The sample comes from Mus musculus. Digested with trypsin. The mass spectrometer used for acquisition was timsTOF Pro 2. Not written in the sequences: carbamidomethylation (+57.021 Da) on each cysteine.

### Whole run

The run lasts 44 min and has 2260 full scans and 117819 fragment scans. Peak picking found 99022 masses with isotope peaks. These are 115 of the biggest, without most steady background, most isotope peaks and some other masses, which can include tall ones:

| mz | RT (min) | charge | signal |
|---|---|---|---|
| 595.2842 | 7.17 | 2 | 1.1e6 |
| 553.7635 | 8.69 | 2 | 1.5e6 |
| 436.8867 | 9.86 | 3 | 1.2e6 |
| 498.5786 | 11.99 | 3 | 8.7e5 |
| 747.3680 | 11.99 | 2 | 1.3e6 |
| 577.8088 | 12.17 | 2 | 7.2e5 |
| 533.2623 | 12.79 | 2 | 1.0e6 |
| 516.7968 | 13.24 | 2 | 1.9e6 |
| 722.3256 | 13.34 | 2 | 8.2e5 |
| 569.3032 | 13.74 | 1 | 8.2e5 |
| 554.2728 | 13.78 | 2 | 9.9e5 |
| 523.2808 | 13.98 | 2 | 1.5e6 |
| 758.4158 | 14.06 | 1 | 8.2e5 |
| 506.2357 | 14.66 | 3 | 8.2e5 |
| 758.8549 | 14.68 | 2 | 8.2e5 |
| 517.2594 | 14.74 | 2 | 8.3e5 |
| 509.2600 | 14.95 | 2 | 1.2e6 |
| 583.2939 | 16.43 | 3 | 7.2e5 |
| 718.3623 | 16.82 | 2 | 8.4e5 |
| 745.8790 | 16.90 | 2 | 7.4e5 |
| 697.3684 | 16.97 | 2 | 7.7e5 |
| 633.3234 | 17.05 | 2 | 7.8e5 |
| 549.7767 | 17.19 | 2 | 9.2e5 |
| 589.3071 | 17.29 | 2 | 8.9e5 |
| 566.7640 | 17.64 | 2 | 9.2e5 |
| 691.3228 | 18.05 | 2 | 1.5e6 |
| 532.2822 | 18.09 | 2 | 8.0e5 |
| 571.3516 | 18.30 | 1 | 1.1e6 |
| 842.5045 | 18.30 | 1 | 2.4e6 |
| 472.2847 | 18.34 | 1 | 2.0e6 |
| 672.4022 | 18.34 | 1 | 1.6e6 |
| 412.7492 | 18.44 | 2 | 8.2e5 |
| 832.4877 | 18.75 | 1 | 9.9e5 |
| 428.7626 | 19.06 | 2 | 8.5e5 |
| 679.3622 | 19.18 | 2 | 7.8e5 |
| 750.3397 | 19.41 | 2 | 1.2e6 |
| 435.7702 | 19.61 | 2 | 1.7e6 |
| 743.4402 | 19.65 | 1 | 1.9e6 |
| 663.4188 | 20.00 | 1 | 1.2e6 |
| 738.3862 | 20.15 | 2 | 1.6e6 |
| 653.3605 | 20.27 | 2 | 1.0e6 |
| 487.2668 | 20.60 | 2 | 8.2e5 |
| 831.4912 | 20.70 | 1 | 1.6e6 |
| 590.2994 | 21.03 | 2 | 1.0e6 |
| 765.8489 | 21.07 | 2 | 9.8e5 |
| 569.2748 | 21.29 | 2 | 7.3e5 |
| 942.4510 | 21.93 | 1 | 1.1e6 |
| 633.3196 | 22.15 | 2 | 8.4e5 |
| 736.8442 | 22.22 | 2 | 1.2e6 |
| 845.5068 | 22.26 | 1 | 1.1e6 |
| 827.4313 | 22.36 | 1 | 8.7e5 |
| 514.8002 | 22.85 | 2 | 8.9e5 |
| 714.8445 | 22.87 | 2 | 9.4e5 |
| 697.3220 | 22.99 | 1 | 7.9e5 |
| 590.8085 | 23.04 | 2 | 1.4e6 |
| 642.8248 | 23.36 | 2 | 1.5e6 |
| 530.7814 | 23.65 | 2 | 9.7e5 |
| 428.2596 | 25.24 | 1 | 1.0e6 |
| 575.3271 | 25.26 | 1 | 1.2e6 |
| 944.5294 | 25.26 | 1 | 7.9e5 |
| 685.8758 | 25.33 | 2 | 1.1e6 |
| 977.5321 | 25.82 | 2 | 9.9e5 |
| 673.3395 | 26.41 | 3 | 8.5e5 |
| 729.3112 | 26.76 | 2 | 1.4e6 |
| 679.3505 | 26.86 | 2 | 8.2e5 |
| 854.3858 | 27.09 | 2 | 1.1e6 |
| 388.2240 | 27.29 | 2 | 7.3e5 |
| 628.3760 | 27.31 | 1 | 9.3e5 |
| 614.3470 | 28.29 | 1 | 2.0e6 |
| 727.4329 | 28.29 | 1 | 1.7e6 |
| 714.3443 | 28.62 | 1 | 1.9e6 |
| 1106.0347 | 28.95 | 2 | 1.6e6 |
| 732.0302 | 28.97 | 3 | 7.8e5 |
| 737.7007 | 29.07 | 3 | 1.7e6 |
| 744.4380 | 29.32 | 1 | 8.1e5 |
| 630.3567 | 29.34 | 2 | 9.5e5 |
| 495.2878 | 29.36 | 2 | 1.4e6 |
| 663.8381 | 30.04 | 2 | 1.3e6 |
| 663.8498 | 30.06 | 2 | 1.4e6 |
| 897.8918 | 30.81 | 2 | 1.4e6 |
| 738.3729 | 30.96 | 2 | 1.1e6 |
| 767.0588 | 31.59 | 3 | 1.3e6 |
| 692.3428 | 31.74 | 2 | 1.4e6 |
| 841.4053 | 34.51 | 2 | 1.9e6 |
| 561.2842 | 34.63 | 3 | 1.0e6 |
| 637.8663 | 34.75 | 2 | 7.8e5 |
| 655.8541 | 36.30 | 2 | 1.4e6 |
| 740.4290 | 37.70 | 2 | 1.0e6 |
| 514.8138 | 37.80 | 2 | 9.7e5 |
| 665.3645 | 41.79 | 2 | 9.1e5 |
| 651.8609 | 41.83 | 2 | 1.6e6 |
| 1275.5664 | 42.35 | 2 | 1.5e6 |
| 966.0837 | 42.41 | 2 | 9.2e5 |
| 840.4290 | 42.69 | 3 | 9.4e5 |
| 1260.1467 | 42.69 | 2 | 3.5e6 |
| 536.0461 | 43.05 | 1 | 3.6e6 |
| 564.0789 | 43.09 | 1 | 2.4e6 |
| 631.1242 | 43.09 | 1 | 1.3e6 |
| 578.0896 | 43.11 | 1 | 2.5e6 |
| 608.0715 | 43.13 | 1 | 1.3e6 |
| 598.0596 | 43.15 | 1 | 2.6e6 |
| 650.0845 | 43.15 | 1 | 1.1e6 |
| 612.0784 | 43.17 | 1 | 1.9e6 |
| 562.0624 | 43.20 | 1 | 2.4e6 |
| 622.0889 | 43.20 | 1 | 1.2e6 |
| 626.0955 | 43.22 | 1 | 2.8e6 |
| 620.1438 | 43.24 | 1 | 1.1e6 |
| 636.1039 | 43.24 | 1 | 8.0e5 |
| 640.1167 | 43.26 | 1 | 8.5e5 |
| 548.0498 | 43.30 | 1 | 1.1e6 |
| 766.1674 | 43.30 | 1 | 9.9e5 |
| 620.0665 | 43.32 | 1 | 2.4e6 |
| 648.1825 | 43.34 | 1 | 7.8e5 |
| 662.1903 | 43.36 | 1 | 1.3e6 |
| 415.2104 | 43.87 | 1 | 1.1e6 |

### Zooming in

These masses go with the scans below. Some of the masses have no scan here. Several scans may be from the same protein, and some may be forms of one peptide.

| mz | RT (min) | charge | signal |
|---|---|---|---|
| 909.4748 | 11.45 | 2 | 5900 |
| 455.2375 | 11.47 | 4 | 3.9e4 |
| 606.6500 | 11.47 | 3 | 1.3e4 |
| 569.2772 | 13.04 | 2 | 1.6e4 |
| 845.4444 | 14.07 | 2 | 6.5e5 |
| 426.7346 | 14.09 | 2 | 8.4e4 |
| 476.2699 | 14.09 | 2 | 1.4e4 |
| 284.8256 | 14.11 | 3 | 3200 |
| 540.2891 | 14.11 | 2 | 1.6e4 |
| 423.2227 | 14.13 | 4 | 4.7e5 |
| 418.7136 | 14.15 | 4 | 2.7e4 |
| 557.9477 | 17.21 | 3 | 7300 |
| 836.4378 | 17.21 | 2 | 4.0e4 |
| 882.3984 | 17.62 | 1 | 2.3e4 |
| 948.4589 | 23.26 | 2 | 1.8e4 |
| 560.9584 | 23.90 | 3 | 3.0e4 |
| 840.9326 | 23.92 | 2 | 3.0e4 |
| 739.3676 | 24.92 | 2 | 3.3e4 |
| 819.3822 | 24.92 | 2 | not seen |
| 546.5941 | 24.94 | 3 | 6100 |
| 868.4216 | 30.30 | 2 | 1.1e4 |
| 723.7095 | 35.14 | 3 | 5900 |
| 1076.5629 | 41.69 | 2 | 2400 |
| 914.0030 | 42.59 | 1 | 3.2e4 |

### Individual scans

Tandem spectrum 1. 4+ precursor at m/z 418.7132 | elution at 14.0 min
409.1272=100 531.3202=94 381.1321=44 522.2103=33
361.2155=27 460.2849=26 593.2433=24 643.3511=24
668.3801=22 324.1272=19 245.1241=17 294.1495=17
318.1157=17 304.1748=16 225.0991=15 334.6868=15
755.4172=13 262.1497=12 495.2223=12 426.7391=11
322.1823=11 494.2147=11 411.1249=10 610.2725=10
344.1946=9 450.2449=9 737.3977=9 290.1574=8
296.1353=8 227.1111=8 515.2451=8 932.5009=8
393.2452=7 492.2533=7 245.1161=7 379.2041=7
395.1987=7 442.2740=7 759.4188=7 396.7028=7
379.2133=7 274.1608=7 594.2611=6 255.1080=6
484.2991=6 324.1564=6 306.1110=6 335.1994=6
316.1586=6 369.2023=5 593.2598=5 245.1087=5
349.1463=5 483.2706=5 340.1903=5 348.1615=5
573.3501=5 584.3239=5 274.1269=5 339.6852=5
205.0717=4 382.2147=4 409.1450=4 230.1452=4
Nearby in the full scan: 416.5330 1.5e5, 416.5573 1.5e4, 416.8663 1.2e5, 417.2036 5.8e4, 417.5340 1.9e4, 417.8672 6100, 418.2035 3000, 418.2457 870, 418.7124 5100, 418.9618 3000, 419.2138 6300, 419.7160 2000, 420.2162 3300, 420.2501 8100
Fragment ions: {"b3^2": 205.0717, "int SH": 225.0991, "y2-NH3": 245.1241, "y2": 262.1497, "int SHA": 296.1353, "y3-NH3": 344.1946, "y3": 361.2155, "y7-H2O^2": 369.2023, "a3": 381.1321, "int SHAV": 395.1987, "b3": 409.1272, "y8^2": 426.7391, "y4-H2O": 442.2740, "int HLAQ": 450.2449, "y4": 460.2849, "int PSHAV": 492.2533, "b9-NH3^2": 494.2147, "b4": 522.2103, "y5": 531.3202, "b5": 593.2433, "y6": 668.3801, "y7-H2O": 737.3977, "y7": 755.4172}
Matches:
1. [Glu->pyro-Glu]-ECHLAQVPSHAVVSR [70%]
Protein: Lactotransferrin (Ltf, P08071), if the peptide is right

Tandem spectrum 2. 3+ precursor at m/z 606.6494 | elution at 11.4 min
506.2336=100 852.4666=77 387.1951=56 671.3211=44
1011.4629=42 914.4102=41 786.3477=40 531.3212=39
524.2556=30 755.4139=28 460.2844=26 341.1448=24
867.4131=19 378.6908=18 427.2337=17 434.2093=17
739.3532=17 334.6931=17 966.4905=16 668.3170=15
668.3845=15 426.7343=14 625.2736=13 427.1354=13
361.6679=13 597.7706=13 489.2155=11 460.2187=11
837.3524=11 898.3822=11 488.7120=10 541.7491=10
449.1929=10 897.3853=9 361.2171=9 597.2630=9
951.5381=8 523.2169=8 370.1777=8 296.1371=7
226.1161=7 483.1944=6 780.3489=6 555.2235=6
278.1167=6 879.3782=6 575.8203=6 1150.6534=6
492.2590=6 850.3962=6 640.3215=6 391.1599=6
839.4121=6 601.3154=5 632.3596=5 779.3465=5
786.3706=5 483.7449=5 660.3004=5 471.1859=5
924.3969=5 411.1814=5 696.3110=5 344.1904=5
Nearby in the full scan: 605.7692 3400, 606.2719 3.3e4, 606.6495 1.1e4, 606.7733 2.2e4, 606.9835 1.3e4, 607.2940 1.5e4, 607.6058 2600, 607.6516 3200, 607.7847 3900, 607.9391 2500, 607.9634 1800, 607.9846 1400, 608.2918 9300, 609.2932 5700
Fragment ions: {"b4^2": 278.1167, "int SHA": 296.1371, "y6^2": 334.6931, "y3-NH3": 344.1904, "y3": 361.2171, "b6-NH3^2": 361.6679, "b6^2": 370.1777, "int CHL": 411.1814, "y8^2": 426.7343, "int ECH": 427.1354, "b7^2": 434.2093, "y4": 460.2844, "b8^2": 483.7449, "y5": 531.3212, "b4": 555.2235, "y11^2": 575.8203, "y12^2": 632.3596, "a5": 640.3215, "b5": 668.3170, "y6": 668.3845, "b12-NH3^2": 671.3211, "b6": 739.3532, "y7": 755.4139, "a7": 839.4121, "b7-NH3": 850.3962, "y8": 852.4666, "b7": 867.4131, "y9": 951.5381, "b8": 966.4905, "y11": 1150.6534}
Matches:
1. KECHLAQVPSHAVVSR [99%]
Protein: Lactotransferrin (Ltf, P08071)

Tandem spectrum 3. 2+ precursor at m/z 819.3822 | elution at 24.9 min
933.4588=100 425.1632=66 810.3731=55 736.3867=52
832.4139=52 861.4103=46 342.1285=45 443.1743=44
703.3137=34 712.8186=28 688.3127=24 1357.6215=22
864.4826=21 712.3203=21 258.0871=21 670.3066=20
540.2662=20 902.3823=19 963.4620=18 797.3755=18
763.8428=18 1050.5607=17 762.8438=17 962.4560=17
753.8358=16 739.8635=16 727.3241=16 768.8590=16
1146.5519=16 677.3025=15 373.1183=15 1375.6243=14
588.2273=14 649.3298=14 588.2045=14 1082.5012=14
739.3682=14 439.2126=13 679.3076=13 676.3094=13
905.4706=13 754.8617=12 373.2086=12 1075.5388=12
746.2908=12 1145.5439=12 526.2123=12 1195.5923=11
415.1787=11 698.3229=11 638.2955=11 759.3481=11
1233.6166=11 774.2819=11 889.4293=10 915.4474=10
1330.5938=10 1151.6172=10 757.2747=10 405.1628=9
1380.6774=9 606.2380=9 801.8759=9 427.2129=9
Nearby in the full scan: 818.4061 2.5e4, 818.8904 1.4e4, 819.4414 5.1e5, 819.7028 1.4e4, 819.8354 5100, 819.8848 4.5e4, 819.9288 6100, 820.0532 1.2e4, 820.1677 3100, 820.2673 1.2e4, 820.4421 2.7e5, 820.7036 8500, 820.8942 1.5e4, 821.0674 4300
Fragment ions: {"b2": 258.0871, "b3": 373.1183, "y4": 540.2662, "b5": 588.2045, "y6": 736.3867, "y12^2": 739.3682, "y12^2 13C": 739.8635, "a6": 746.2908, "b6": 774.2819, "precursor-H2O^2": 810.3731, "y7": 864.4826, "b7": 902.3823, "y8": 1050.5607, "y9": 1151.6172, "y11": 1380.6774}
Matches:
1. CPDNTWKPVTEYK [99%]
Protein: Lactotransferrin (Ltf, P08071)

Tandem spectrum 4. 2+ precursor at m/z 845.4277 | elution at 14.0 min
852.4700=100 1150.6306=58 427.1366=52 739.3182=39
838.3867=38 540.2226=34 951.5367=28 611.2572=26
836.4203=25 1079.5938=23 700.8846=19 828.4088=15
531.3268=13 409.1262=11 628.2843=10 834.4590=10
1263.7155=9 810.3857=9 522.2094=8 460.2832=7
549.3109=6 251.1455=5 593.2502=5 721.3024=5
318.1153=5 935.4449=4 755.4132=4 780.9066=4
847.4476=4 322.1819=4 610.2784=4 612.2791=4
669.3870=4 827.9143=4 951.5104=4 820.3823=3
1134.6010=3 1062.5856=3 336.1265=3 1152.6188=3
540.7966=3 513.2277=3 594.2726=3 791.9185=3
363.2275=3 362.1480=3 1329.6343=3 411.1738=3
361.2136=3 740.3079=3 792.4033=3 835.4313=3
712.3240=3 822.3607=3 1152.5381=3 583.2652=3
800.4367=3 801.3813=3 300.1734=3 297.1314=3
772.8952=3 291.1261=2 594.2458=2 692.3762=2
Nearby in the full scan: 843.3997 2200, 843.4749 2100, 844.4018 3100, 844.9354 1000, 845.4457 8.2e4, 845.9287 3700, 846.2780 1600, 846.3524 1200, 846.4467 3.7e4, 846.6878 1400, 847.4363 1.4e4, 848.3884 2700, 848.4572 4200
Against scan 2, this peptide measures about 128.09 Da lighter. Recurring here: that scan's y4, y5, y7, y8, y9 and y11. Moved by the same mass: scan 2's b4 to 427.1366 (b3 here), b5 to 540.2226 (b4 here), b6 to 611.2572 (b5 here), b7 to 739.3182 (b6 here), b8 to 838.3867 (b7 here).
Fragment ions: {"b3-H2O": 409.1262, "b3": 427.1366, "y4": 460.2832, "b4-H2O": 522.2094, "y5": 531.3268, "b4": 540.2226, "a5": 583.2652, "b5-H2O": 593.2502, "b5": 611.2572, "y13-NH3^2": 692.3762, "y13^2": 700.8846, "b6-H2O": 721.3024, "b6": 739.3182, "y7": 755.4132, "y14^2": 780.9066, "a7": 810.3857, "b7-H2O": 820.3823, "y8-H2O": 834.4590, "y8-NH3": 835.4313, "precursor-H2O^2": 836.4203, "b7": 838.3867, "y8": 852.4700, "b8": 935.4449, "y9": 951.5367, "y10": 1079.5938, "y11": 1150.6306, "y12": 1263.7155, "b12": 1329.6343}
Matches:
1. ECHLAQVPSHAVVSR [99%]
Protein: Lactotransferrin (Ltf, P08071)

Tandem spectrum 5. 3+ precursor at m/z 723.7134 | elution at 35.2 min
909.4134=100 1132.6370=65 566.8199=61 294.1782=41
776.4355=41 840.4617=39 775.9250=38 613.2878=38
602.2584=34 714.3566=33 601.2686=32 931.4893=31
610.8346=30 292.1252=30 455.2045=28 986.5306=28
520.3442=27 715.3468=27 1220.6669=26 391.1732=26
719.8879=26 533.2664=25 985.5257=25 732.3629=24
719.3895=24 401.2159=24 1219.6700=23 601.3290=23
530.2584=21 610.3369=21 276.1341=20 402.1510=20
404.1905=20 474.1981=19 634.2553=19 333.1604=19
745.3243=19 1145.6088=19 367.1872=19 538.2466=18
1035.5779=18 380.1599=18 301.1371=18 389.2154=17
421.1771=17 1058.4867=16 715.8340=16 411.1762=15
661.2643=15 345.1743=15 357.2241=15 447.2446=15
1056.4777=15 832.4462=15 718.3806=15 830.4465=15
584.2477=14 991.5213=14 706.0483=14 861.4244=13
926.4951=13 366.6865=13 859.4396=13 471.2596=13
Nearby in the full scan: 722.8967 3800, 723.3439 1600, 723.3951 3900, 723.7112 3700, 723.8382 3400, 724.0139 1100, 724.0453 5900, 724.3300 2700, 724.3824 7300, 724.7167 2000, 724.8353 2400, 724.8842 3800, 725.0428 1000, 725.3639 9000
Fragment ions: {"y2": 294.1782, "int FQL": 389.2154, "int SGQK": 401.2159, "b5-NH3": 474.1981, "y4": 520.3442, "y10^2": 566.8199, "b6-H2O": 601.2686, "y11-H2O^2": 601.3290, "b6-NH3": 602.2584, "y11^2": 610.3369, "y11^2 13C": 610.8346, "int PSGQKD": 613.2878, "b7-H2O": 714.3566, "b7-NH3": 715.3468, "y13^2": 719.3895, "y13^2 13C": 719.8879, "b7": 732.3629, "y14^2": 775.9250, "b8-H2O": 861.4244, "y18^2": 985.5257, "y9": 1035.5779, "y10": 1132.6370, "y11": 1219.6700, "y11 13C": 1220.6669}
Matches:
1. QASGFQLFASPSGQKDLLFK [90%]
Protein: Lactotransferrin (Ltf, P08071)

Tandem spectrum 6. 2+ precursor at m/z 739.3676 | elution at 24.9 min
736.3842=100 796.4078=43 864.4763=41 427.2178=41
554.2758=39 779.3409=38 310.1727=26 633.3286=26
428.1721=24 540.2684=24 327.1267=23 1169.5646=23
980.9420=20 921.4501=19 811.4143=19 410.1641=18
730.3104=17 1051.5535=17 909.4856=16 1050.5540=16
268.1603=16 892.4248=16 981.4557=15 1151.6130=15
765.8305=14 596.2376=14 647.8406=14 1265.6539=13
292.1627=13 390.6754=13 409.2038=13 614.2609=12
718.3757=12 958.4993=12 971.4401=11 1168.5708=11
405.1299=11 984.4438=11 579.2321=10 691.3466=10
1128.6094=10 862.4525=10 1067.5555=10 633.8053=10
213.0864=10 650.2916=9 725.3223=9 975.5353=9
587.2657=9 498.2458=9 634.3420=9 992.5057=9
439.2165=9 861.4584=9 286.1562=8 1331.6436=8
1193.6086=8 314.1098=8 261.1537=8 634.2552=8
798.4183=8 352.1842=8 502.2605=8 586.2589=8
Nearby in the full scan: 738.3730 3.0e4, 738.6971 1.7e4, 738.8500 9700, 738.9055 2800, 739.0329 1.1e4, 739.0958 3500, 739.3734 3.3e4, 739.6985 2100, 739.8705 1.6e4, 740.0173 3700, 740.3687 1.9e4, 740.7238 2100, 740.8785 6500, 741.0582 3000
Against scan 3, this peptide measures about 160.03 Da lighter. Recurring here: scan 3's y4, y6, y7, y8 and y9. Moved by the same mass: that scan's b3 to 213.0864 (b2 here), b5 to 428.1721 (b4 here), b6 to 614.2609 (b5 here).
Fragment ions: {"b2": 213.0864, "y2-H2O": 292.1627, "y2": 310.1727, "b3": 327.1267, "b4-H2O": 410.1641, "int PVTE": 427.2178, "b4": 428.1721, "y3": 439.2165, "y4": 540.2684, "a5": 586.2589, "b5-H2O": 596.2376, "b5": 614.2609, "y10^2": 633.3286, "y6-H2O": 718.3757, "b6-NH3": 725.3223, "y6": 736.3842, "y7": 864.4763, "b8-NH3": 921.4501, "y8": 1050.5540, "y8 13C": 1051.5535, "y9": 1151.6130, "b10": 1168.5708, "y10": 1265.6539, "b11": 1331.6436}
Matches:
1. PDNTWKPVTEYK [99%]
Protein: Lactotransferrin (Ltf, P08071)

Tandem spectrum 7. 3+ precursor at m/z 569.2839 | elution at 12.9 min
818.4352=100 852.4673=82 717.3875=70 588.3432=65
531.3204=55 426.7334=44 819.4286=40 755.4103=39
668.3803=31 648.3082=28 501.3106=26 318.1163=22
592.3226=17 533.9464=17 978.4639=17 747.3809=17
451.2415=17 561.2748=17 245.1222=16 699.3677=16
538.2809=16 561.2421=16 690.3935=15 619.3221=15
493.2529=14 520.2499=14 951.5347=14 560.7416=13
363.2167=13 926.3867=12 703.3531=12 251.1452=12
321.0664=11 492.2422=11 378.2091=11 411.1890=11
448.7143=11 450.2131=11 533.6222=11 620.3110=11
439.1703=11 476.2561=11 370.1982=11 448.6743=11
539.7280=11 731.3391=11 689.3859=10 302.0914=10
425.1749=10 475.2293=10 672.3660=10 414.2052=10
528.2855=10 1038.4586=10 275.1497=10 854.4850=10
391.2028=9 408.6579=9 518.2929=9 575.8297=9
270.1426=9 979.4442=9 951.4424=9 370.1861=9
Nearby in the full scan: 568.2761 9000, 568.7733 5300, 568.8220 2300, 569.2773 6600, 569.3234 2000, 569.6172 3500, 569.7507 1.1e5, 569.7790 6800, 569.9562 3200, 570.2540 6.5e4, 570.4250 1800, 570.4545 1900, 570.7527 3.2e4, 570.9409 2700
Fragment ions: {"y2-NH3": 245.1222, "y7^2": 378.2091, "y8^2": 426.7334, "y5": 531.3204, "y6": 668.3803, "y7": 755.4103, "y8": 852.4673, "b8": 951.4424, "y9": 951.5347, "b9": 1038.4586}
Matches:
1. ECH[Oxidation]LAQVPSHAVVSR [35%]
Protein: Lactotransferrin (Ltf, P08071), if the peptide is right

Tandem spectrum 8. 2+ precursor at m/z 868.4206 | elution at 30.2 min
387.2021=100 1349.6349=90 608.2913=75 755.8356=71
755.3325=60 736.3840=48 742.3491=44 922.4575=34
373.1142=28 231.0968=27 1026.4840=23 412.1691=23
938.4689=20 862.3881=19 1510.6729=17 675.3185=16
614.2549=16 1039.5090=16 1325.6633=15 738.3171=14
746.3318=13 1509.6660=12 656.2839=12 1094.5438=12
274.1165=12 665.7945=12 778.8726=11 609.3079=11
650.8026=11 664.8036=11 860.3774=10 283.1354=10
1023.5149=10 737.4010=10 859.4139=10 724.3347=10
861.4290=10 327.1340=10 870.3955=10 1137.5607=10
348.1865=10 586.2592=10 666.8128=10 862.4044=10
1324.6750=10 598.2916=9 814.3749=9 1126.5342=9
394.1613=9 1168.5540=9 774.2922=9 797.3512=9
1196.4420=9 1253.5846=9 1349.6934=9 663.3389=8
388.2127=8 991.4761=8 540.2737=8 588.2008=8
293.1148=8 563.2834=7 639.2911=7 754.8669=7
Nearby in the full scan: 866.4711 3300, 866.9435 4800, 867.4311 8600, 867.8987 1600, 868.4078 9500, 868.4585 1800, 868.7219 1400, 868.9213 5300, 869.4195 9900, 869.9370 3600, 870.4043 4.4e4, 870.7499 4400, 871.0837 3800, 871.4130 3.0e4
Fragment ions: {"int TE": 231.0968, "y2-H2O": 293.1148, "int CPD": 373.1142, "b3": 387.2021, "y3-H2O": 394.1613, "y3": 412.1691, "y5": 608.2913, "int PDNTW": 614.2549, "y11-NH3^2": 666.8128, "y11^2": 675.3185, "y6": 736.3840, "int PDNTWK": 742.3491, "y12-H2O^2": 746.3318, "y12^2": 755.3325, "y12^2 13C": 755.8356, "b7-NH3": 797.3512, "b7": 814.3749, "precursor-H2O^2": 859.4139, "y7": 922.4575, "y8": 1023.5149, "y9": 1137.5607, "b11": 1324.6750, "y11": 1349.6349, "y12": 1509.6660, "y12 13C": 1510.6729}
Matches:
1. LLCPDNTWKPVTEY [99%]
Protein: Lactotransferrin (Ltf, P08071)

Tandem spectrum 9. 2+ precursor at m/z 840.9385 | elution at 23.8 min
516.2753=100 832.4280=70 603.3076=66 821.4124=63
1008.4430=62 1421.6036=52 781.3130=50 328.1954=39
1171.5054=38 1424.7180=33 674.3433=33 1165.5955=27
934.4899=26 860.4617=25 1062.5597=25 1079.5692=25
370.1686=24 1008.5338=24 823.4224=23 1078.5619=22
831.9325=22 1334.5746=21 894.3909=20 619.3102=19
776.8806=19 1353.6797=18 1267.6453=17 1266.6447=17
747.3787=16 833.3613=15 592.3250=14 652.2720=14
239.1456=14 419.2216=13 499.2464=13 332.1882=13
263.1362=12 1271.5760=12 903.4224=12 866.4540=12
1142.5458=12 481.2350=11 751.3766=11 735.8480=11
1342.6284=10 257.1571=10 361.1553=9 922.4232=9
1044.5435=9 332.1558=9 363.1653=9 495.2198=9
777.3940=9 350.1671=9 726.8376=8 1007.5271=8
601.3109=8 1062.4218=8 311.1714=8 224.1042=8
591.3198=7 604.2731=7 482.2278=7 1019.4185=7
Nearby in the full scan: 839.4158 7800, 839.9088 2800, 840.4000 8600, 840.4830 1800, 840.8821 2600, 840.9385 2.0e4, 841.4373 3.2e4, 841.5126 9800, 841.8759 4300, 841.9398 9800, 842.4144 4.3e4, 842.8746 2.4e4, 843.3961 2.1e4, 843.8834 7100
Fragment ions: {"b2-H2O": 239.1456, "b2": 257.1571, "b3-NH3": 311.1714, "b3": 328.1954, "y3": 332.1882, "int ASGF": 363.1653, "int PSGQ": 370.1686, "y4": 419.2216, "y5-NH3": 499.2464, "y5": 516.2753, "a6": 591.3198, "b6-H2O": 601.3109, "y6": 603.3076, "b6": 619.3102, "y7": 674.3433, "b7": 747.3787, "y15^2": 776.8806, "y8": 821.4124, "precursor-H2O^2": 831.9325, "precursor-NH3^2": 832.4280, "b8": 860.4617, "y9": 934.4899, "b9": 1007.5271, "y10-H2O": 1044.5435, "y10": 1062.5597, "b10": 1078.5619, "b10 13C": 1079.5692, "b11": 1165.5955, "y12": 1266.6447, "y12 13C": 1267.6453, "y13": 1353.6797, "y14": 1424.7180}
Matches:
1. KQASGFQLFASPSGQK [99%]
Protein: Lactotransferrin (Ltf, P08071)

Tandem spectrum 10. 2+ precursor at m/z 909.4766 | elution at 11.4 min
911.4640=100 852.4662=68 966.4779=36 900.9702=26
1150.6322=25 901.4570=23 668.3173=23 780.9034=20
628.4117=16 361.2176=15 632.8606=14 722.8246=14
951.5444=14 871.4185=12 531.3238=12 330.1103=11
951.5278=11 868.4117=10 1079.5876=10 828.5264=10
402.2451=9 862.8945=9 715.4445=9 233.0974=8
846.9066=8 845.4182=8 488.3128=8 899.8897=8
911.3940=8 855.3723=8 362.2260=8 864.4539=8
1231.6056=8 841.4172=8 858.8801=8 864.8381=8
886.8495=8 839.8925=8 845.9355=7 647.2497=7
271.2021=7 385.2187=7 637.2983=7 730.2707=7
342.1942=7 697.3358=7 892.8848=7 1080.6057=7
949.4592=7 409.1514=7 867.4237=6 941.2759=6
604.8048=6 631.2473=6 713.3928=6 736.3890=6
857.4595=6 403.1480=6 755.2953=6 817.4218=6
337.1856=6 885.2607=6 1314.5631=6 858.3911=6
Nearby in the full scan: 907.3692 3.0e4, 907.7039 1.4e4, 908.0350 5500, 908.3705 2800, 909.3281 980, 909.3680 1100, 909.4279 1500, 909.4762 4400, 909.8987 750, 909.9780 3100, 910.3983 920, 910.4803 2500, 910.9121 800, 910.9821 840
Same neutral mass as scan 2, at another charge and at about the same time. The peaks in common include scan 2's b5, b7, b8, y3, y5, y8, y9 and y11.
Fragment ions: {"y3": 361.2176, "y5": 531.3238, "b5": 668.3173, "y14^2": 780.9034, "y15^2": 845.4182, "y8": 852.4662, "b7": 867.4237, "precursor-NH3^2": 900.9702, "b8-NH3": 949.4592, "y9": 951.5444, "b8": 966.4779, "y10": 1079.5876, "y11": 1150.6322}
Matches:
1. KECHLAQVPSHAVVSR [99%]
Protein: Lactotransferrin (Ltf, P08071)

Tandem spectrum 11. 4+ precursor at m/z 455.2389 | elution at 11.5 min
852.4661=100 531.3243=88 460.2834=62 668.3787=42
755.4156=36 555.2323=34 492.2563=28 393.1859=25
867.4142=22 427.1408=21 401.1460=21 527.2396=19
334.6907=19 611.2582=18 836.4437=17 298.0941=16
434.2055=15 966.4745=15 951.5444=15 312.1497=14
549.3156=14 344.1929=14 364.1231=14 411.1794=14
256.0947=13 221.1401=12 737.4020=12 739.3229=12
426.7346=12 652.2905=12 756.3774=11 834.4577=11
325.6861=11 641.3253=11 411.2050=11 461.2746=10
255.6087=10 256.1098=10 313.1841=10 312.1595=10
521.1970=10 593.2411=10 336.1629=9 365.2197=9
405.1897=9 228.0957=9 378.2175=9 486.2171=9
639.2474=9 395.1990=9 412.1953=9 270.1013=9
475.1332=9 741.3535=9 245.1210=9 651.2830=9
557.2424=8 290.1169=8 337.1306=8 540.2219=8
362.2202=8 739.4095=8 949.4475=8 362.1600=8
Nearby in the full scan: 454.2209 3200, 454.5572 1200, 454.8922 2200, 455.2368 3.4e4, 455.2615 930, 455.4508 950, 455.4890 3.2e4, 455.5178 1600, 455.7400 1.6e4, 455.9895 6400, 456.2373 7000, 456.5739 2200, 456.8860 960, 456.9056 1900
The same neutral mass as scan 2, at another charge and at about the same time. The peaks in common include scan 2's y4, y5, y6, y6^2, y7, y8, y8^2 and y9.
Fragment ions: {"y2-NH3": 245.1210, "int CH-CO": 270.1013, "int CH": 298.0941, "int LAQ": 313.1841, "y6-H2O^2": 325.6861, "y6^2": 334.6907, "y3-NH3": 344.1929, "y7^2": 378.2175, "int PSHA": 393.1859, "int SHAV": 395.1990, "b3-NH3": 401.1460, "int CHL": 411.1794, "y8^2": 426.7346, "int ECH": 427.1408, "b7^2": 434.2055, "y4": 460.2834, "int PSHAV": 492.2563, "a4": 527.2396, "y5": 531.3243, "int ECHL": 540.2219, "b4": 555.2323, "b5-NH3": 651.2830, "y6": 668.3787, "y7-H2O": 737.4020, "y7": 755.4156, "y8-H2O": 834.4577, "y8": 852.4661, "b7": 867.4142, "b8-NH3": 949.4475, "y9": 951.5444, "b8": 966.4745}
Matches:
1. KECHLAQVPSHAVVSR [90%]
Protein: Lactotransferrin (Ltf, P08071)

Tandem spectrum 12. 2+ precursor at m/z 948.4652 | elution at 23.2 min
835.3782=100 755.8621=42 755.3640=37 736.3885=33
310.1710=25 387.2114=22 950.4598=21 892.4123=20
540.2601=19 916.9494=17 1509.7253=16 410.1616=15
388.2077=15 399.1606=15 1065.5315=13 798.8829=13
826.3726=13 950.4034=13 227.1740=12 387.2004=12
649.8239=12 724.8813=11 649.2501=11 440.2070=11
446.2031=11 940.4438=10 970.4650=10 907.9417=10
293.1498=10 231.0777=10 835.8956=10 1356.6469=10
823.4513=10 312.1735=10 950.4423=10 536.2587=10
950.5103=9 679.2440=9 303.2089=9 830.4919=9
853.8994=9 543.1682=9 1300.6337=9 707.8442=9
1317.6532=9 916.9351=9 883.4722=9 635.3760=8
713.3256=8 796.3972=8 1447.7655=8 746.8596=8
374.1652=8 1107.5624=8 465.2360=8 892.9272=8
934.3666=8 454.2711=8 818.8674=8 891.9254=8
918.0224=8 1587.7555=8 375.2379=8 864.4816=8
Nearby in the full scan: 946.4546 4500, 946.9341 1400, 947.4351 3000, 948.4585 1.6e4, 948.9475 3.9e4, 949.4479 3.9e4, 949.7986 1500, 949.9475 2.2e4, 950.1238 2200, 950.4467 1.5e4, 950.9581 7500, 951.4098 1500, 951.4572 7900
Compared with scan 8, the neutral mass is about 160.09 Da heavier. The peaks in common include that scan's b3. Shifted by that mass, divided by the ion's charge: scan 8's y11 to 1509.7253 (y12 here), y11^2 to 755.3640 (y12^2 here), y12^2 to 835.3782 (y13^2 here).
Fragment ions: {"b2": 227.1740, "y2-NH3": 293.1498, "y2": 310.1710, "b3": 387.2114, "y4": 540.2601, "b6": 713.3256, "y6": 736.3885, "y12-NH3^2": 746.8596, "y12^2": 755.3640, "y12^2 13C": 755.8621, "y13-H2O^2": 826.3726, "y13^2": 835.3782, "y7": 864.4816, "y14^2": 891.9254, "y8-NH3": 1065.5315, "b11": 1356.6469, "y12": 1509.7253}
Matches:
1. LLCPDNTW[Dioxidation]KPVTEYK [90%]
Protein: Lactotransferrin (Ltf, P08071)

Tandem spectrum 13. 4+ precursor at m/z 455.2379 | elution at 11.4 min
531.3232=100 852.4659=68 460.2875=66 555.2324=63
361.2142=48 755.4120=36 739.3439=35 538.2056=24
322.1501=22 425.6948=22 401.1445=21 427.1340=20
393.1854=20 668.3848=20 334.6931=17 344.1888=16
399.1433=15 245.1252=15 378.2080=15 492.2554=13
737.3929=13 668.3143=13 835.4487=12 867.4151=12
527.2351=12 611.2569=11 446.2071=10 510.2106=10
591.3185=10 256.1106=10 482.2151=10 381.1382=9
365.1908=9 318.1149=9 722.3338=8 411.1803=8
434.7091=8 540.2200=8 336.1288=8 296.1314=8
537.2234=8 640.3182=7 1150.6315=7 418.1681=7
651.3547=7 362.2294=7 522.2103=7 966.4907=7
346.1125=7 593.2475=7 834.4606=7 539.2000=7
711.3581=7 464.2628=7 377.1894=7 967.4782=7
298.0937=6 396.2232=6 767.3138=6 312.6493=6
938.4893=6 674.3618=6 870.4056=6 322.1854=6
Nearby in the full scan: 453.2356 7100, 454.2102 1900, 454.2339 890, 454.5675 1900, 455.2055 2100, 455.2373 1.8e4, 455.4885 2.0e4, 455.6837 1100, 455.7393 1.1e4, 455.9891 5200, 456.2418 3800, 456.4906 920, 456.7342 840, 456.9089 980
Same neutral mass as scan 2, at another charge and at about the same time. The peaks in common include scan 2's y3, y4, y5, y6, y6^2, y7, y8 and y11.
Fragment ions: {"y2-NH3": 245.1252, "int CH": 298.0937, "int PSH": 322.1501, "int HLA": 322.1854, "y6^2": 334.6931, "y3-NH3": 344.1888, "y3": 361.2142, "y7^2": 378.2080, "int PSHA": 393.1854, "int AQVP": 396.2232, "b3-NH3": 401.1445, "int CHL": 411.1803, "b3": 418.1681, "b7-NH3^2": 425.6948, "y4": 460.2875, "int CHLA": 482.2151, "int PSHAV": 492.2554, "a4": 527.2351, "y5": 531.3232, "b4-H2O": 537.2234, "b4-NH3": 538.2056, "int ECHL": 540.2200, "b4": 555.2324, "int PSHAVV": 591.3185, "a5": 640.3182, "y6-NH3": 651.3547, "b5": 668.3143, "y6": 668.3848, "a6": 711.3581, "b6-NH3": 722.3338, "y7-H2O": 737.3929, "b6": 739.3439, "y7": 755.4120, "y8-H2O": 834.4606, "y8-NH3": 835.4487, "y8": 852.4659, "b7": 867.4151, "a8": 938.4893, "b8": 966.4907, "y11": 1150.6315}
Matches:
1. KECHLAQVPSHAVVSR [99%]
Protein: Lactotransferrin (Ltf, P08071)

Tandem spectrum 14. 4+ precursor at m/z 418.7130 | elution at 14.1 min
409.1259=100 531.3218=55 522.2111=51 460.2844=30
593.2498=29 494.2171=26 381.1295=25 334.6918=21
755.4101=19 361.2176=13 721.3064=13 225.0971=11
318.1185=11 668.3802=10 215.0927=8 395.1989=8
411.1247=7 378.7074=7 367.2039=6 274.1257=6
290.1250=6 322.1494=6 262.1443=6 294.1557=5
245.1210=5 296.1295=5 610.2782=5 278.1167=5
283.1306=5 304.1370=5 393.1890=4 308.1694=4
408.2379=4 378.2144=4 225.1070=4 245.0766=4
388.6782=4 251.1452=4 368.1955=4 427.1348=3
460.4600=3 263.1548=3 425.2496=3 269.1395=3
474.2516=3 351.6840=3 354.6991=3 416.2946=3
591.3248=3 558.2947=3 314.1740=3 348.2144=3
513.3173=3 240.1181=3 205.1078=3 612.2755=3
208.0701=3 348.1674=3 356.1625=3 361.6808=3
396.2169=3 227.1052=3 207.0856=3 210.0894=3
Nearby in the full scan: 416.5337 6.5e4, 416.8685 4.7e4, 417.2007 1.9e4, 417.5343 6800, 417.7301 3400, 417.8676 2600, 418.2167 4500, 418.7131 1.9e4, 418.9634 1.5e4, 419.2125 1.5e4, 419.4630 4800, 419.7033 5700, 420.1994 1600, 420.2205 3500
Against scan 4, the neutral mass is about 18.02 Da lighter. Recurring here: that scan's y4, y5 and y7. Shifted by that mass: that scan's b3 to 409.1259, b4 to 522.2111, b5 to 593.2498, b6 to 721.3064.
Fragment ions: {"int SH-H2O": 207.0856, "int SH": 225.0971, "y2-NH3": 245.1210, "int PSH-H2O": 304.1370, "int HAV": 308.1694, "int PSH": 322.1494, "y6^2": 334.6918, "y3": 361.2176, "y7^2": 378.2144, "a3": 381.1295, "int PSHA": 393.1890, "int SHAV": 395.1989, "b3": 409.1259, "y4": 460.2844, "b9-NH3^2": 494.2171, "y5-H2O": 513.3173, "b4": 522.2111, "y5": 531.3218, "int PSHAVV": 591.3248, "b5": 593.2498, "y6": 668.3802, "b6": 721.3064, "y7": 755.4101}
Matches:
1. [Glu->pyro-Glu]-ECHLAQVPSHAVVSR [65%]
Protein: Lactotransferrin (Ltf, P08071), if the peptide is right

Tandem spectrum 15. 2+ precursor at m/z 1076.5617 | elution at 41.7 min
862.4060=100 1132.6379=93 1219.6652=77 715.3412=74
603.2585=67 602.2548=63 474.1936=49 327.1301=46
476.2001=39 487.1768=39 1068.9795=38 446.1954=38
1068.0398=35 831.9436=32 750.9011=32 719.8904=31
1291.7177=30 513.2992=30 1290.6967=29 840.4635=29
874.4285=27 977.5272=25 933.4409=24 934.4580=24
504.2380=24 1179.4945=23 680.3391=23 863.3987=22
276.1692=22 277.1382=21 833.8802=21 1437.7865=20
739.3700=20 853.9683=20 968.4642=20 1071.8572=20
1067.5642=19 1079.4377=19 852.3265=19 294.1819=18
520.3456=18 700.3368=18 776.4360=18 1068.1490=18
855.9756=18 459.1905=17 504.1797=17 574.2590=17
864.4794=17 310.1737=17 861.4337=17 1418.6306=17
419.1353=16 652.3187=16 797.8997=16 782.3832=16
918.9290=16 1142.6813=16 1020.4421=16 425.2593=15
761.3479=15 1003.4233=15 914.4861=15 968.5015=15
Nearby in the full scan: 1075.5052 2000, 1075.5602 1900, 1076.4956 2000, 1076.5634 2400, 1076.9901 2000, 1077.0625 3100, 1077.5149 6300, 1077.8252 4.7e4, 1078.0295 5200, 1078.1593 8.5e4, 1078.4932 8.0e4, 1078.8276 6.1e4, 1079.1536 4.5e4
Against scan 5, this peptide measures about 17.01 Da lighter. The peaks in common include that scan's y2, y4, y10 and y11. Moved by the same mass: that scan's b7 to 715.3412.
Fragment ions: {"y2-H2O": 276.1692, "y2": 294.1819, "b4": 327.1301, "b5": 474.1936, "y4": 520.3456, "a6": 574.2590, "b6": 602.2548, "b7": 715.3412, "b8": 862.4060, "b9": 933.4409, "precursor-H2O^2": 1067.5642, "precursor-NH3^2": 1068.0398, "y10": 1132.6379, "y11": 1219.6652, "y12": 1290.6967, "y13": 1437.7865}
Matches:
1. [Gln->pyro-Glu]-QASGFQLFASPSGQKDLLFK [90%]
Protein: Lactotransferrin (Ltf, P08071)

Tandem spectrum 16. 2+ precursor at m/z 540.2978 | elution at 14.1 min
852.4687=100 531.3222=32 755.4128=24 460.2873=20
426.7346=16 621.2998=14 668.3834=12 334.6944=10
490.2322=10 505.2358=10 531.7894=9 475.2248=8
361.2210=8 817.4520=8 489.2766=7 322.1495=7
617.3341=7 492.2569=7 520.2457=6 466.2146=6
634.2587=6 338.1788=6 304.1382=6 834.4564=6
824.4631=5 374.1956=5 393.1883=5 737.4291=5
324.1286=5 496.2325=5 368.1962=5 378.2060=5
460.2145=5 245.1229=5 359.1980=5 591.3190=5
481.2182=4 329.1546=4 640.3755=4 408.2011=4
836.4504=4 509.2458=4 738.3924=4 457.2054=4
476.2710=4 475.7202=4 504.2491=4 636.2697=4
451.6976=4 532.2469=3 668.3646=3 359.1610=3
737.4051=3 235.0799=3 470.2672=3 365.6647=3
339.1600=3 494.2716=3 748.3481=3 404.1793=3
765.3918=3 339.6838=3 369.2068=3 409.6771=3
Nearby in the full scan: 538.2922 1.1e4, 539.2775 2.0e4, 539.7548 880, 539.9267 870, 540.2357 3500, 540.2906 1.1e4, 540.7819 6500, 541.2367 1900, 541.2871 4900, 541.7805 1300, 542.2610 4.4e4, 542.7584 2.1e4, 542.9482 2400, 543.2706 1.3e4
Compared with scan 4, the neutral mass is about 610.26 Da lighter. The peaks in common include that scan's y4, y5, y7 and y8.
Fragment ions: {"y2-NH3": 245.1229, "int PSH-H2O": 304.1382, "int PSH": 322.1495, "y6^2": 334.6944, "y3": 361.2210, "y7-H2O^2": 369.2068, "y7^2": 378.2060, "int PSHA": 393.1883, "y8^2": 426.7346, "y4": 460.2873, "y9^2": 476.2710, "int PSHAV": 492.2569, "y5": 531.3222, "precursor-NH3^2": 531.7894, "b5-NH3": 532.2469, "int PSHAVV": 591.3190, "y6": 668.3834, "y7-H2O": 737.4051, "y7-NH3": 738.3924, "y7": 755.4128, "y8-H2O": 834.4564, "y8": 852.4687}
Matches:
1. QVPSHAVVSR [99%]
Protein: Lactotransferrin (Ltf, P08071)

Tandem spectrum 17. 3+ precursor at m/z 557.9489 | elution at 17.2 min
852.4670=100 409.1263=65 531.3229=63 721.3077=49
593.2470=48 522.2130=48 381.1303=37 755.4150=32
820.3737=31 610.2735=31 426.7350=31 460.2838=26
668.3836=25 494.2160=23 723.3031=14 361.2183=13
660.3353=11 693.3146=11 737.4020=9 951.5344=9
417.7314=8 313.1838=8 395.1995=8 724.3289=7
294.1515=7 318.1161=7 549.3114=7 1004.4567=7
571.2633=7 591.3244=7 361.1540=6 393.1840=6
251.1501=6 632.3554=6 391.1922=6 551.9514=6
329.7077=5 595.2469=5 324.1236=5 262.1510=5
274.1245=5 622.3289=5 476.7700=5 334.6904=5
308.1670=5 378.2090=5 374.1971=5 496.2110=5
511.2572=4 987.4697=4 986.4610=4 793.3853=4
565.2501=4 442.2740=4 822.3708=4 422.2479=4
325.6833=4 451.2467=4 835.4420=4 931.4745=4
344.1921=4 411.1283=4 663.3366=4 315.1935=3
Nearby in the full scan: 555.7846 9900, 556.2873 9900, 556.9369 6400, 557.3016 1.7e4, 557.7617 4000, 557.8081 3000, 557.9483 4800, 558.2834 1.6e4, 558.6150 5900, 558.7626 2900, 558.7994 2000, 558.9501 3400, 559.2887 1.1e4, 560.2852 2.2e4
Against scan 4, this peptide measures about 18.02 Da lighter. The peaks in common include that scan's y4, y5, y7, y8 and y9. Shifted by that mass: scan 4's b3 to 409.1263, b4 to 522.2130, b5 to 593.2470, b6 to 721.3077, b7 to 820.3737.
Fragment ions: {"int HL": 251.1501, "y2": 262.1510, "int LAQ": 313.1838, "y6^2": 334.6904, "y3-NH3": 344.1921, "b6^2": 361.1540, "y3": 361.2183, "y7^2": 378.2090, "a3": 381.1303, "int PSHA": 393.1840, "int SHAV": 395.1995, "b3": 409.1263, "y8-H2O^2": 417.7314, "y8^2": 426.7350, "y4-H2O": 442.2740, "y4": 460.2838, "b9-NH3^2": 494.2160, "b4": 522.2130, "y5": 531.3229, "precursor-H2O^3": 551.9514, "a5": 565.2501, "b10^2": 571.2633, "int PSHAVV": 591.3244, "b5": 593.2470, "y12^2": 632.3554, "y6": 668.3836, "a6": 693.3146, "b6": 721.3077, "y7-H2O": 737.4020, "y7": 755.4150, "b7": 820.3737, "y8-NH3": 835.4420, "y8": 852.4670, "y9": 951.5344, "b9-H2O": 986.4610, "b9-H2O 13C": 987.4697, "b9": 1004.4567}
Matches:
1. [Glu->pyro-Glu]-ECHLAQVPSHAVVSR [75%]
Protein: Lactotransferrin (Ltf, P08071), if the peptide is right

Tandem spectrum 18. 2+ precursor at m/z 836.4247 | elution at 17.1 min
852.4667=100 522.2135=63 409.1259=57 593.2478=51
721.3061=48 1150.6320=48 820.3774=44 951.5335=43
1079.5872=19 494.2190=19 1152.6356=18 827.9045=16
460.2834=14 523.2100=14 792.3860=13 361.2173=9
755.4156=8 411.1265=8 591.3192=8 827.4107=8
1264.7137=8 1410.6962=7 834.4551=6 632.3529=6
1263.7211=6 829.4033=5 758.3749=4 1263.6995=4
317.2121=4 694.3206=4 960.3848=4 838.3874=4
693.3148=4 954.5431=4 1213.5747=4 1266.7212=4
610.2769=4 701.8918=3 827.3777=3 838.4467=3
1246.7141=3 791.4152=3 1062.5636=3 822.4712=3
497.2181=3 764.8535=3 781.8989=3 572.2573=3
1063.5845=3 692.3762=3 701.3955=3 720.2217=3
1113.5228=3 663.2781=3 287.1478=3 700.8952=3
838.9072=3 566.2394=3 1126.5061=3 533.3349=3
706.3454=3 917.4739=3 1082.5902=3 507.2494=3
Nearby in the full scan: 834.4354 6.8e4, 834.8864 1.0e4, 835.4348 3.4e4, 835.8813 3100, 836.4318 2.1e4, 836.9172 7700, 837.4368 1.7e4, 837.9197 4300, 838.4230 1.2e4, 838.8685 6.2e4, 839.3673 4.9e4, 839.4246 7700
Compared with scan 4, this peptide measures about 18.01 Da lighter. Shared peaks include that scan's y4, y7, y8, y9, y10, y11, y12 and y13^2. Shifted by that mass: that scan's b3 to 409.1259, b4 to 522.2135, b5 to 593.2478, b6 to 721.3061, b7 to 820.3774.
Fragment ions: {"y3": 361.2173, "b3": 409.1259, "y4": 460.2834, "b9-NH3^2": 494.2190, "b4": 522.2135, "int PSHAVV": 591.3192, "b5": 593.2478, "y12^2": 632.3529, "y13-NH3^2": 692.3762, "a6": 693.3148, "y13^2": 700.8952, "y13^2 13C": 701.3955, "y13^2 13C2": 701.8918, "b6": 721.3061, "y7": 755.4156, "b7": 820.3774, "precursor-H2O^2": 827.4107, "precursor-NH3^2": 827.9045, "y8-H2O": 834.4551, "y8": 852.4667, "y9": 951.5335, "y10-NH3": 1062.5636, "y10": 1079.5872, "y11": 1150.6320, "y12-NH3": 1246.7141, "y12": 1263.7211, "y12 13C": 1264.7137, "b13": 1410.6962}
Matches:
1. [Glu->pyro-Glu]-ECHLAQVPSHAVVSR [90%]
Protein: Lactotransferrin (Ltf, P08071)

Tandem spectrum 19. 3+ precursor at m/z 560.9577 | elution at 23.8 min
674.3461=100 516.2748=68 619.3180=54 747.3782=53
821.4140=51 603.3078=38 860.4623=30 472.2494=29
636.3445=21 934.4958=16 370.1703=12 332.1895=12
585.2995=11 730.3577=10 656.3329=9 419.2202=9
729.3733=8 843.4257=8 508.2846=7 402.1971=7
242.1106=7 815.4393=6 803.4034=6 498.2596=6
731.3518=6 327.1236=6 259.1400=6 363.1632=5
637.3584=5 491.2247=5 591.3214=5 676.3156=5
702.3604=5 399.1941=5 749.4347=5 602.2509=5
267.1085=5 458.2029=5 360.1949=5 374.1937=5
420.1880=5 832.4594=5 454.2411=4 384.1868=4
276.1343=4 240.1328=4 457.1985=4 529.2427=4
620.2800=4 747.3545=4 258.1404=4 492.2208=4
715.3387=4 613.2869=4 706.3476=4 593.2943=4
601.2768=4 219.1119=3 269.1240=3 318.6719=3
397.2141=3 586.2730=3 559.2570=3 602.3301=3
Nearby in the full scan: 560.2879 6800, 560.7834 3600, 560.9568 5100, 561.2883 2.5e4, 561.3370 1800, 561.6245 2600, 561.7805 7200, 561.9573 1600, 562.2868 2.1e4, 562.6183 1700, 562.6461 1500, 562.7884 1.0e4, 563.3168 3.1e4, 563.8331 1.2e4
Same neutral mass as scan 9, in a different charge state and at about the same time. Shared peaks include scan 9's b8, y3, y4, y5, y6, y7, y8 and y9.
Fragment ions: {"int FA": 219.1119, "b2-NH3": 240.1328, "int PSG": 242.1106, "y2-NH3": 258.1404, "int FQ": 276.1343, "y3": 332.1895, "int ASGF": 363.1632, "int PSGQ": 370.1703, "b7^2": 374.1937, "b4-H2O": 397.2141, "y4-NH3": 402.1971, "y4": 419.2202, "int SGFQ": 420.1880, "b5-H2O": 454.2411, "b5": 472.2494, "y5-H2O": 498.2596, "y5": 516.2748, "y6-H2O": 585.2995, "y6-NH3": 586.2730, "a6": 591.3214, "y6": 603.3078, "b6": 619.3180, "y7-H2O": 656.3329, "y7": 674.3461, "b7-H2O": 729.3733, "b7-NH3": 730.3577, "b7": 747.3782, "y8-H2O": 803.4034, "y8": 821.4140, "a8": 832.4594, "b8-NH3": 843.4257, "b8": 860.4623, "y9": 934.4958}
Matches:
1. KQASGFQLFASPSGQK [99%]
Protein: Lactotransferrin (Ltf, P08071)

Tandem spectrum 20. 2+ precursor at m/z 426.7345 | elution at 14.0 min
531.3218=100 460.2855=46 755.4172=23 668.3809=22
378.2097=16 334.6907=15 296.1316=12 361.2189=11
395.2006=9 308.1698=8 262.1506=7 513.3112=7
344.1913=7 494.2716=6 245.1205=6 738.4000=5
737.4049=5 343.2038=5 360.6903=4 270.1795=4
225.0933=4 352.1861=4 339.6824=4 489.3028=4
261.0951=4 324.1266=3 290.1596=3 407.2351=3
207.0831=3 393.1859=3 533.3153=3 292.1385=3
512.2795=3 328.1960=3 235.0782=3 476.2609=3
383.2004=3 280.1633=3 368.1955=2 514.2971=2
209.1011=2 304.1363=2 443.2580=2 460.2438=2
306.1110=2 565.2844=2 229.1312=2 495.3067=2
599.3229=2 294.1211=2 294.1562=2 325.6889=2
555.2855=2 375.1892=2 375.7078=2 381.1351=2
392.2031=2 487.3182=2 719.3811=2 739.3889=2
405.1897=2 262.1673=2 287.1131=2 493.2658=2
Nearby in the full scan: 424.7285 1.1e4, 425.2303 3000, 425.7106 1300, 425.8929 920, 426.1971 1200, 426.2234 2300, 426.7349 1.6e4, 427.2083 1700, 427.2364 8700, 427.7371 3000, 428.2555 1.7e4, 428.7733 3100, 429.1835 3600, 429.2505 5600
Compared with scan 16, this peptide measures about 227.13 Da lighter. The two peak together, so the shorter may have broken off the longer in the ion source. Recurring here: scan 16's y3, y4, y5, y6, y6^2, y7 and y7^2.
Fragment ions: {"int HA": 209.1011, "y2-NH3": 245.1205, "y2": 262.1506, "int AVV": 270.1795, "a3": 294.1562, "int SHA": 296.1316, "b3-H2O": 304.1363, "int HAV": 308.1698, "y6-H2O^2": 325.6889, "y6^2": 334.6907, "b7^2": 339.6824, "y3-H2O": 343.2038, "y3-NH3": 344.1913, "y3": 361.2189, "y7^2": 378.2097, "b4": 393.1859, "int SHAV": 395.2006, "int HAVV": 407.2351, "y4-NH3": 443.2580, "y4": 460.2855, "y5-H2O": 513.3112, "y5-NH3": 514.2971, "y5": 531.3218, "y6": 668.3809, "y7-H2O": 737.4049, "y7": 755.4172}
Matches:
1. PSHAVVSR [99%]
Protein: Lactotransferrin (Ltf, P08071)

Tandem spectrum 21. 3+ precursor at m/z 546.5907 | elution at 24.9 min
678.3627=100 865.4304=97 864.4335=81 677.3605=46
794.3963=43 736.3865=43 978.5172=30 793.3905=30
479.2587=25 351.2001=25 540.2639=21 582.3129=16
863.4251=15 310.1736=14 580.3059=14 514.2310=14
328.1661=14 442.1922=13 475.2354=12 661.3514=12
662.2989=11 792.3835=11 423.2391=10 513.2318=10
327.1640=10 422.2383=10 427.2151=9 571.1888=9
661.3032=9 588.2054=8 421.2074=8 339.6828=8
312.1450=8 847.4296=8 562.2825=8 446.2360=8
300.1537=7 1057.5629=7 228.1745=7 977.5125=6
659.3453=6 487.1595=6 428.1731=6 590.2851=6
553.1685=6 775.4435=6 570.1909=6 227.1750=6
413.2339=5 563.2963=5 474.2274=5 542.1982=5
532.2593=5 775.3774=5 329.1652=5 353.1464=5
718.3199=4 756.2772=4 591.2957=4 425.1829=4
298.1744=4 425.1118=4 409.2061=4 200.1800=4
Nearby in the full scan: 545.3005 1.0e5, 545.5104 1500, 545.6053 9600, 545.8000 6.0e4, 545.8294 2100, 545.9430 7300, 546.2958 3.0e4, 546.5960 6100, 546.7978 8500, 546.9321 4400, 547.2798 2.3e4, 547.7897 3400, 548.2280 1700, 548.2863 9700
The same neutral mass as scan 3, in a different charge state and at about the same time. Recurring here: that scan's b5, y4 and y6.
Fragment ions: {"y2": 310.1736, "y3-H2O": 421.2074, "b4": 487.1595, "y4": 540.2639, "b5-H2O": 570.1909, "b5-NH3": 571.1888, "b5": 588.2054, "y6": 736.3865, "b6-H2O": 756.2772}
Matches:
1. CPDNTWKPVTEYK [90%]
Protein: Lactotransferrin (Ltf, P08071)

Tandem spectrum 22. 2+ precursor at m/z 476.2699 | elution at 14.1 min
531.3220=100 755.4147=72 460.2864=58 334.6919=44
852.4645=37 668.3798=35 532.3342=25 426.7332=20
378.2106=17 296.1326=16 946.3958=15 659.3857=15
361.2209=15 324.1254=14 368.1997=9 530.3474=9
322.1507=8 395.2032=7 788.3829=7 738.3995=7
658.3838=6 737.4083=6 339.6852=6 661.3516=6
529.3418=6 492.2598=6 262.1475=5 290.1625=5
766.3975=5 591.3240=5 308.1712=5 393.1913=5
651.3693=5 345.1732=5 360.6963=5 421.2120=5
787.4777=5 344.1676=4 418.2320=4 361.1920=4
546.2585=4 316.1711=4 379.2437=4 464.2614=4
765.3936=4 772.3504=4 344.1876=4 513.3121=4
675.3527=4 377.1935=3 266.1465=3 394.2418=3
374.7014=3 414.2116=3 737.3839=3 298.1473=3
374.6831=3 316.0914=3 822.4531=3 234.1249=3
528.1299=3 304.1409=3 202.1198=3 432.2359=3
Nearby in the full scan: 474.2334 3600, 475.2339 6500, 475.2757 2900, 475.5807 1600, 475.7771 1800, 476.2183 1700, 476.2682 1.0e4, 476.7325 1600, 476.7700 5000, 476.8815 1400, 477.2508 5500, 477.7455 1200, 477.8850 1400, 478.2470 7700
Compared with scan 20, the neutral mass is about 99.07 Da heavier. The two peak together, so the shorter may have broken off the longer in the ion source. Shared peaks include that scan's y2, y3, y4, y5, y6, y6^2, y7 and y7^2. Moved by the same mass: scan 20's b4 to 492.2598 (b5 here).
Fragment ions: {"y2": 262.1475, "b3-H2O": 266.1465, "int SHA": 296.1326, "int PSH-H2O": 304.1409, "int HAV": 308.1712, "int PSH": 322.1507, "y6^2": 334.6919, "y3-NH3": 344.1876, "y3": 361.2209, "y7^2": 378.2106, "int SHAV": 395.2032, "y8-NH3^2": 418.2320, "b4": 421.2120, "y8^2": 426.7332, "y4": 460.2864, "a5": 464.2614, "b5": 492.2598, "y5-H2O": 513.3121, "y5": 531.3220, "b6": 591.3240, "y6": 668.3798, "y7-H2O": 737.4083, "y7-NH3": 738.3995, "y7": 755.4147, "y8": 852.4645}
Matches:
1. VPSHAVVSR [99%]
Protein: Lactotransferrin (Ltf, P08071)

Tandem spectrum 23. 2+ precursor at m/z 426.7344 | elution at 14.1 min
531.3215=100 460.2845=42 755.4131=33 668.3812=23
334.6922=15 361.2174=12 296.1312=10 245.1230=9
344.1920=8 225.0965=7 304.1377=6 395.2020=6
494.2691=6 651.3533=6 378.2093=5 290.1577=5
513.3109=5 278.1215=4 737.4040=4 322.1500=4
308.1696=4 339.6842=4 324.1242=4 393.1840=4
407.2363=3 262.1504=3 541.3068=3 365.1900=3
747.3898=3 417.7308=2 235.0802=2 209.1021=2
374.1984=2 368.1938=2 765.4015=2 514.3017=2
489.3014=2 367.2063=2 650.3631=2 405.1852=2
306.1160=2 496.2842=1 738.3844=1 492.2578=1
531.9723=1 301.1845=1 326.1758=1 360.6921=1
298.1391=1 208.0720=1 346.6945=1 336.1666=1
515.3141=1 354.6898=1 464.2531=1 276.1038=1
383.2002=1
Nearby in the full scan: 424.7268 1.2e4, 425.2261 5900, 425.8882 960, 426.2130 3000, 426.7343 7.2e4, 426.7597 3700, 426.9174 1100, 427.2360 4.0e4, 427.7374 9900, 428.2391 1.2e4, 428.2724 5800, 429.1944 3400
The same precursor as scan 20 and at about the same time. The peaks in common include scan 20's y2, y3, y4, y5, y6, y6^2, y7 and y7^2.
Fragment ions: {"int HA": 209.1021, "int SH": 225.0965, "y2-NH3": 245.1230, "y2": 262.1504, "int SHA-H2O": 278.1215, "int SHA": 296.1312, "b3-H2O": 304.1377, "int HAV": 308.1696, "b3": 322.1500, "y6-NH3^2": 326.1758, "y6^2": 334.6922, "b7^2": 339.6842, "y3-NH3": 344.1920, "y3": 361.2174, "a4": 365.1900, "y7^2": 378.2093, "b4": 393.1840, "int SHAV": 395.2020, "int HAVV": 407.2363, "precursor-H2O^2": 417.7308, "y4": 460.2845, "b5": 492.2578, "y5-H2O": 513.3109, "y5-NH3": 514.3017, "y5": 531.3215, "y6-H2O": 650.3631, "y6-NH3": 651.3533, "y6": 668.3812, "y7-H2O": 737.4040, "y7-NH3": 738.3844, "y7": 755.4131}
Matches:
1. PSHAVVSR [99%]
Protein: Lactotransferrin (Ltf, P08071)

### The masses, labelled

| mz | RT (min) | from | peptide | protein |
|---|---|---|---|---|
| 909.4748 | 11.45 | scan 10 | KECHLAQVPSHAVVSR | Ltf |
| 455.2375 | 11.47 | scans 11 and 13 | KECHLAQVPSHAVVSR | Ltf |
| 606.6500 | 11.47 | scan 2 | KECHLAQVPSHAVVSR | Ltf |
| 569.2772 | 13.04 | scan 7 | ECH[Oxidation]LAQVPSHAVVSR (only a guess) | Ltf, if the peptide is right |
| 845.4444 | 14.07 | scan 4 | ECHLAQVPSHAVVSR | Ltf |
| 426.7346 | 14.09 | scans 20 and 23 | PSHAVVSR | Ltf |
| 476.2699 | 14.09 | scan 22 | VPSHAVVSR | Ltf |
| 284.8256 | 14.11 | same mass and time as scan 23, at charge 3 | PSHAVVSR | Ltf |
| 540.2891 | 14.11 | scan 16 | QVPSHAVVSR | Ltf |
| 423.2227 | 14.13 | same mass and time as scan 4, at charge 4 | ECHLAQVPSHAVVSR | Ltf |
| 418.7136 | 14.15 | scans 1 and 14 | [Glu->pyro-Glu]-ECHLAQVPSHAVVSR (uncertain) | Ltf, if the peptide is right |
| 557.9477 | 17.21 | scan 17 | [Glu->pyro-Glu]-ECHLAQVPSHAVVSR (uncertain) | Ltf, if the peptide is right |
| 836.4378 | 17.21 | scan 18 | [Glu->pyro-Glu]-ECHLAQVPSHAVVSR | Ltf |
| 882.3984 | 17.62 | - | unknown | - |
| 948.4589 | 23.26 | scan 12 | LLCPDNTW[Dioxidation]KPVTEYK | Ltf |
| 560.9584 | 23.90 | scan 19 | KQASGFQLFASPSGQK | Ltf |
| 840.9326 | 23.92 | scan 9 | KQASGFQLFASPSGQK | Ltf |
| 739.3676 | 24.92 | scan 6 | PDNTWKPVTEYK | Ltf |
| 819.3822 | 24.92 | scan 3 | CPDNTWKPVTEYK | Ltf |
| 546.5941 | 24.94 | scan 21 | CPDNTWKPVTEYK | Ltf |
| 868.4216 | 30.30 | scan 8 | LLCPDNTWKPVTEY | Ltf |
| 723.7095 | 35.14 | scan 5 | QASGFQLFASPSGQKDLLFK | Ltf |
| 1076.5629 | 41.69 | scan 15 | [Gln->pyro-Glu]-QASGFQLFASPSGQKDLLFK | Ltf |
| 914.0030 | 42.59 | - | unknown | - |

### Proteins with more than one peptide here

- Scans 2, 3, 4, 5, 6, 8, 9, 10, 11, 12, 13, 15, 16, 18, 19, 20, 21, 22 and 23: 11 peptides of Lactotransferrin (Ltf, P08071). These scans cover residues 247-276 and 299-319 of its 707 residues. Scans 1, 7, 14 and 17 may belong here too.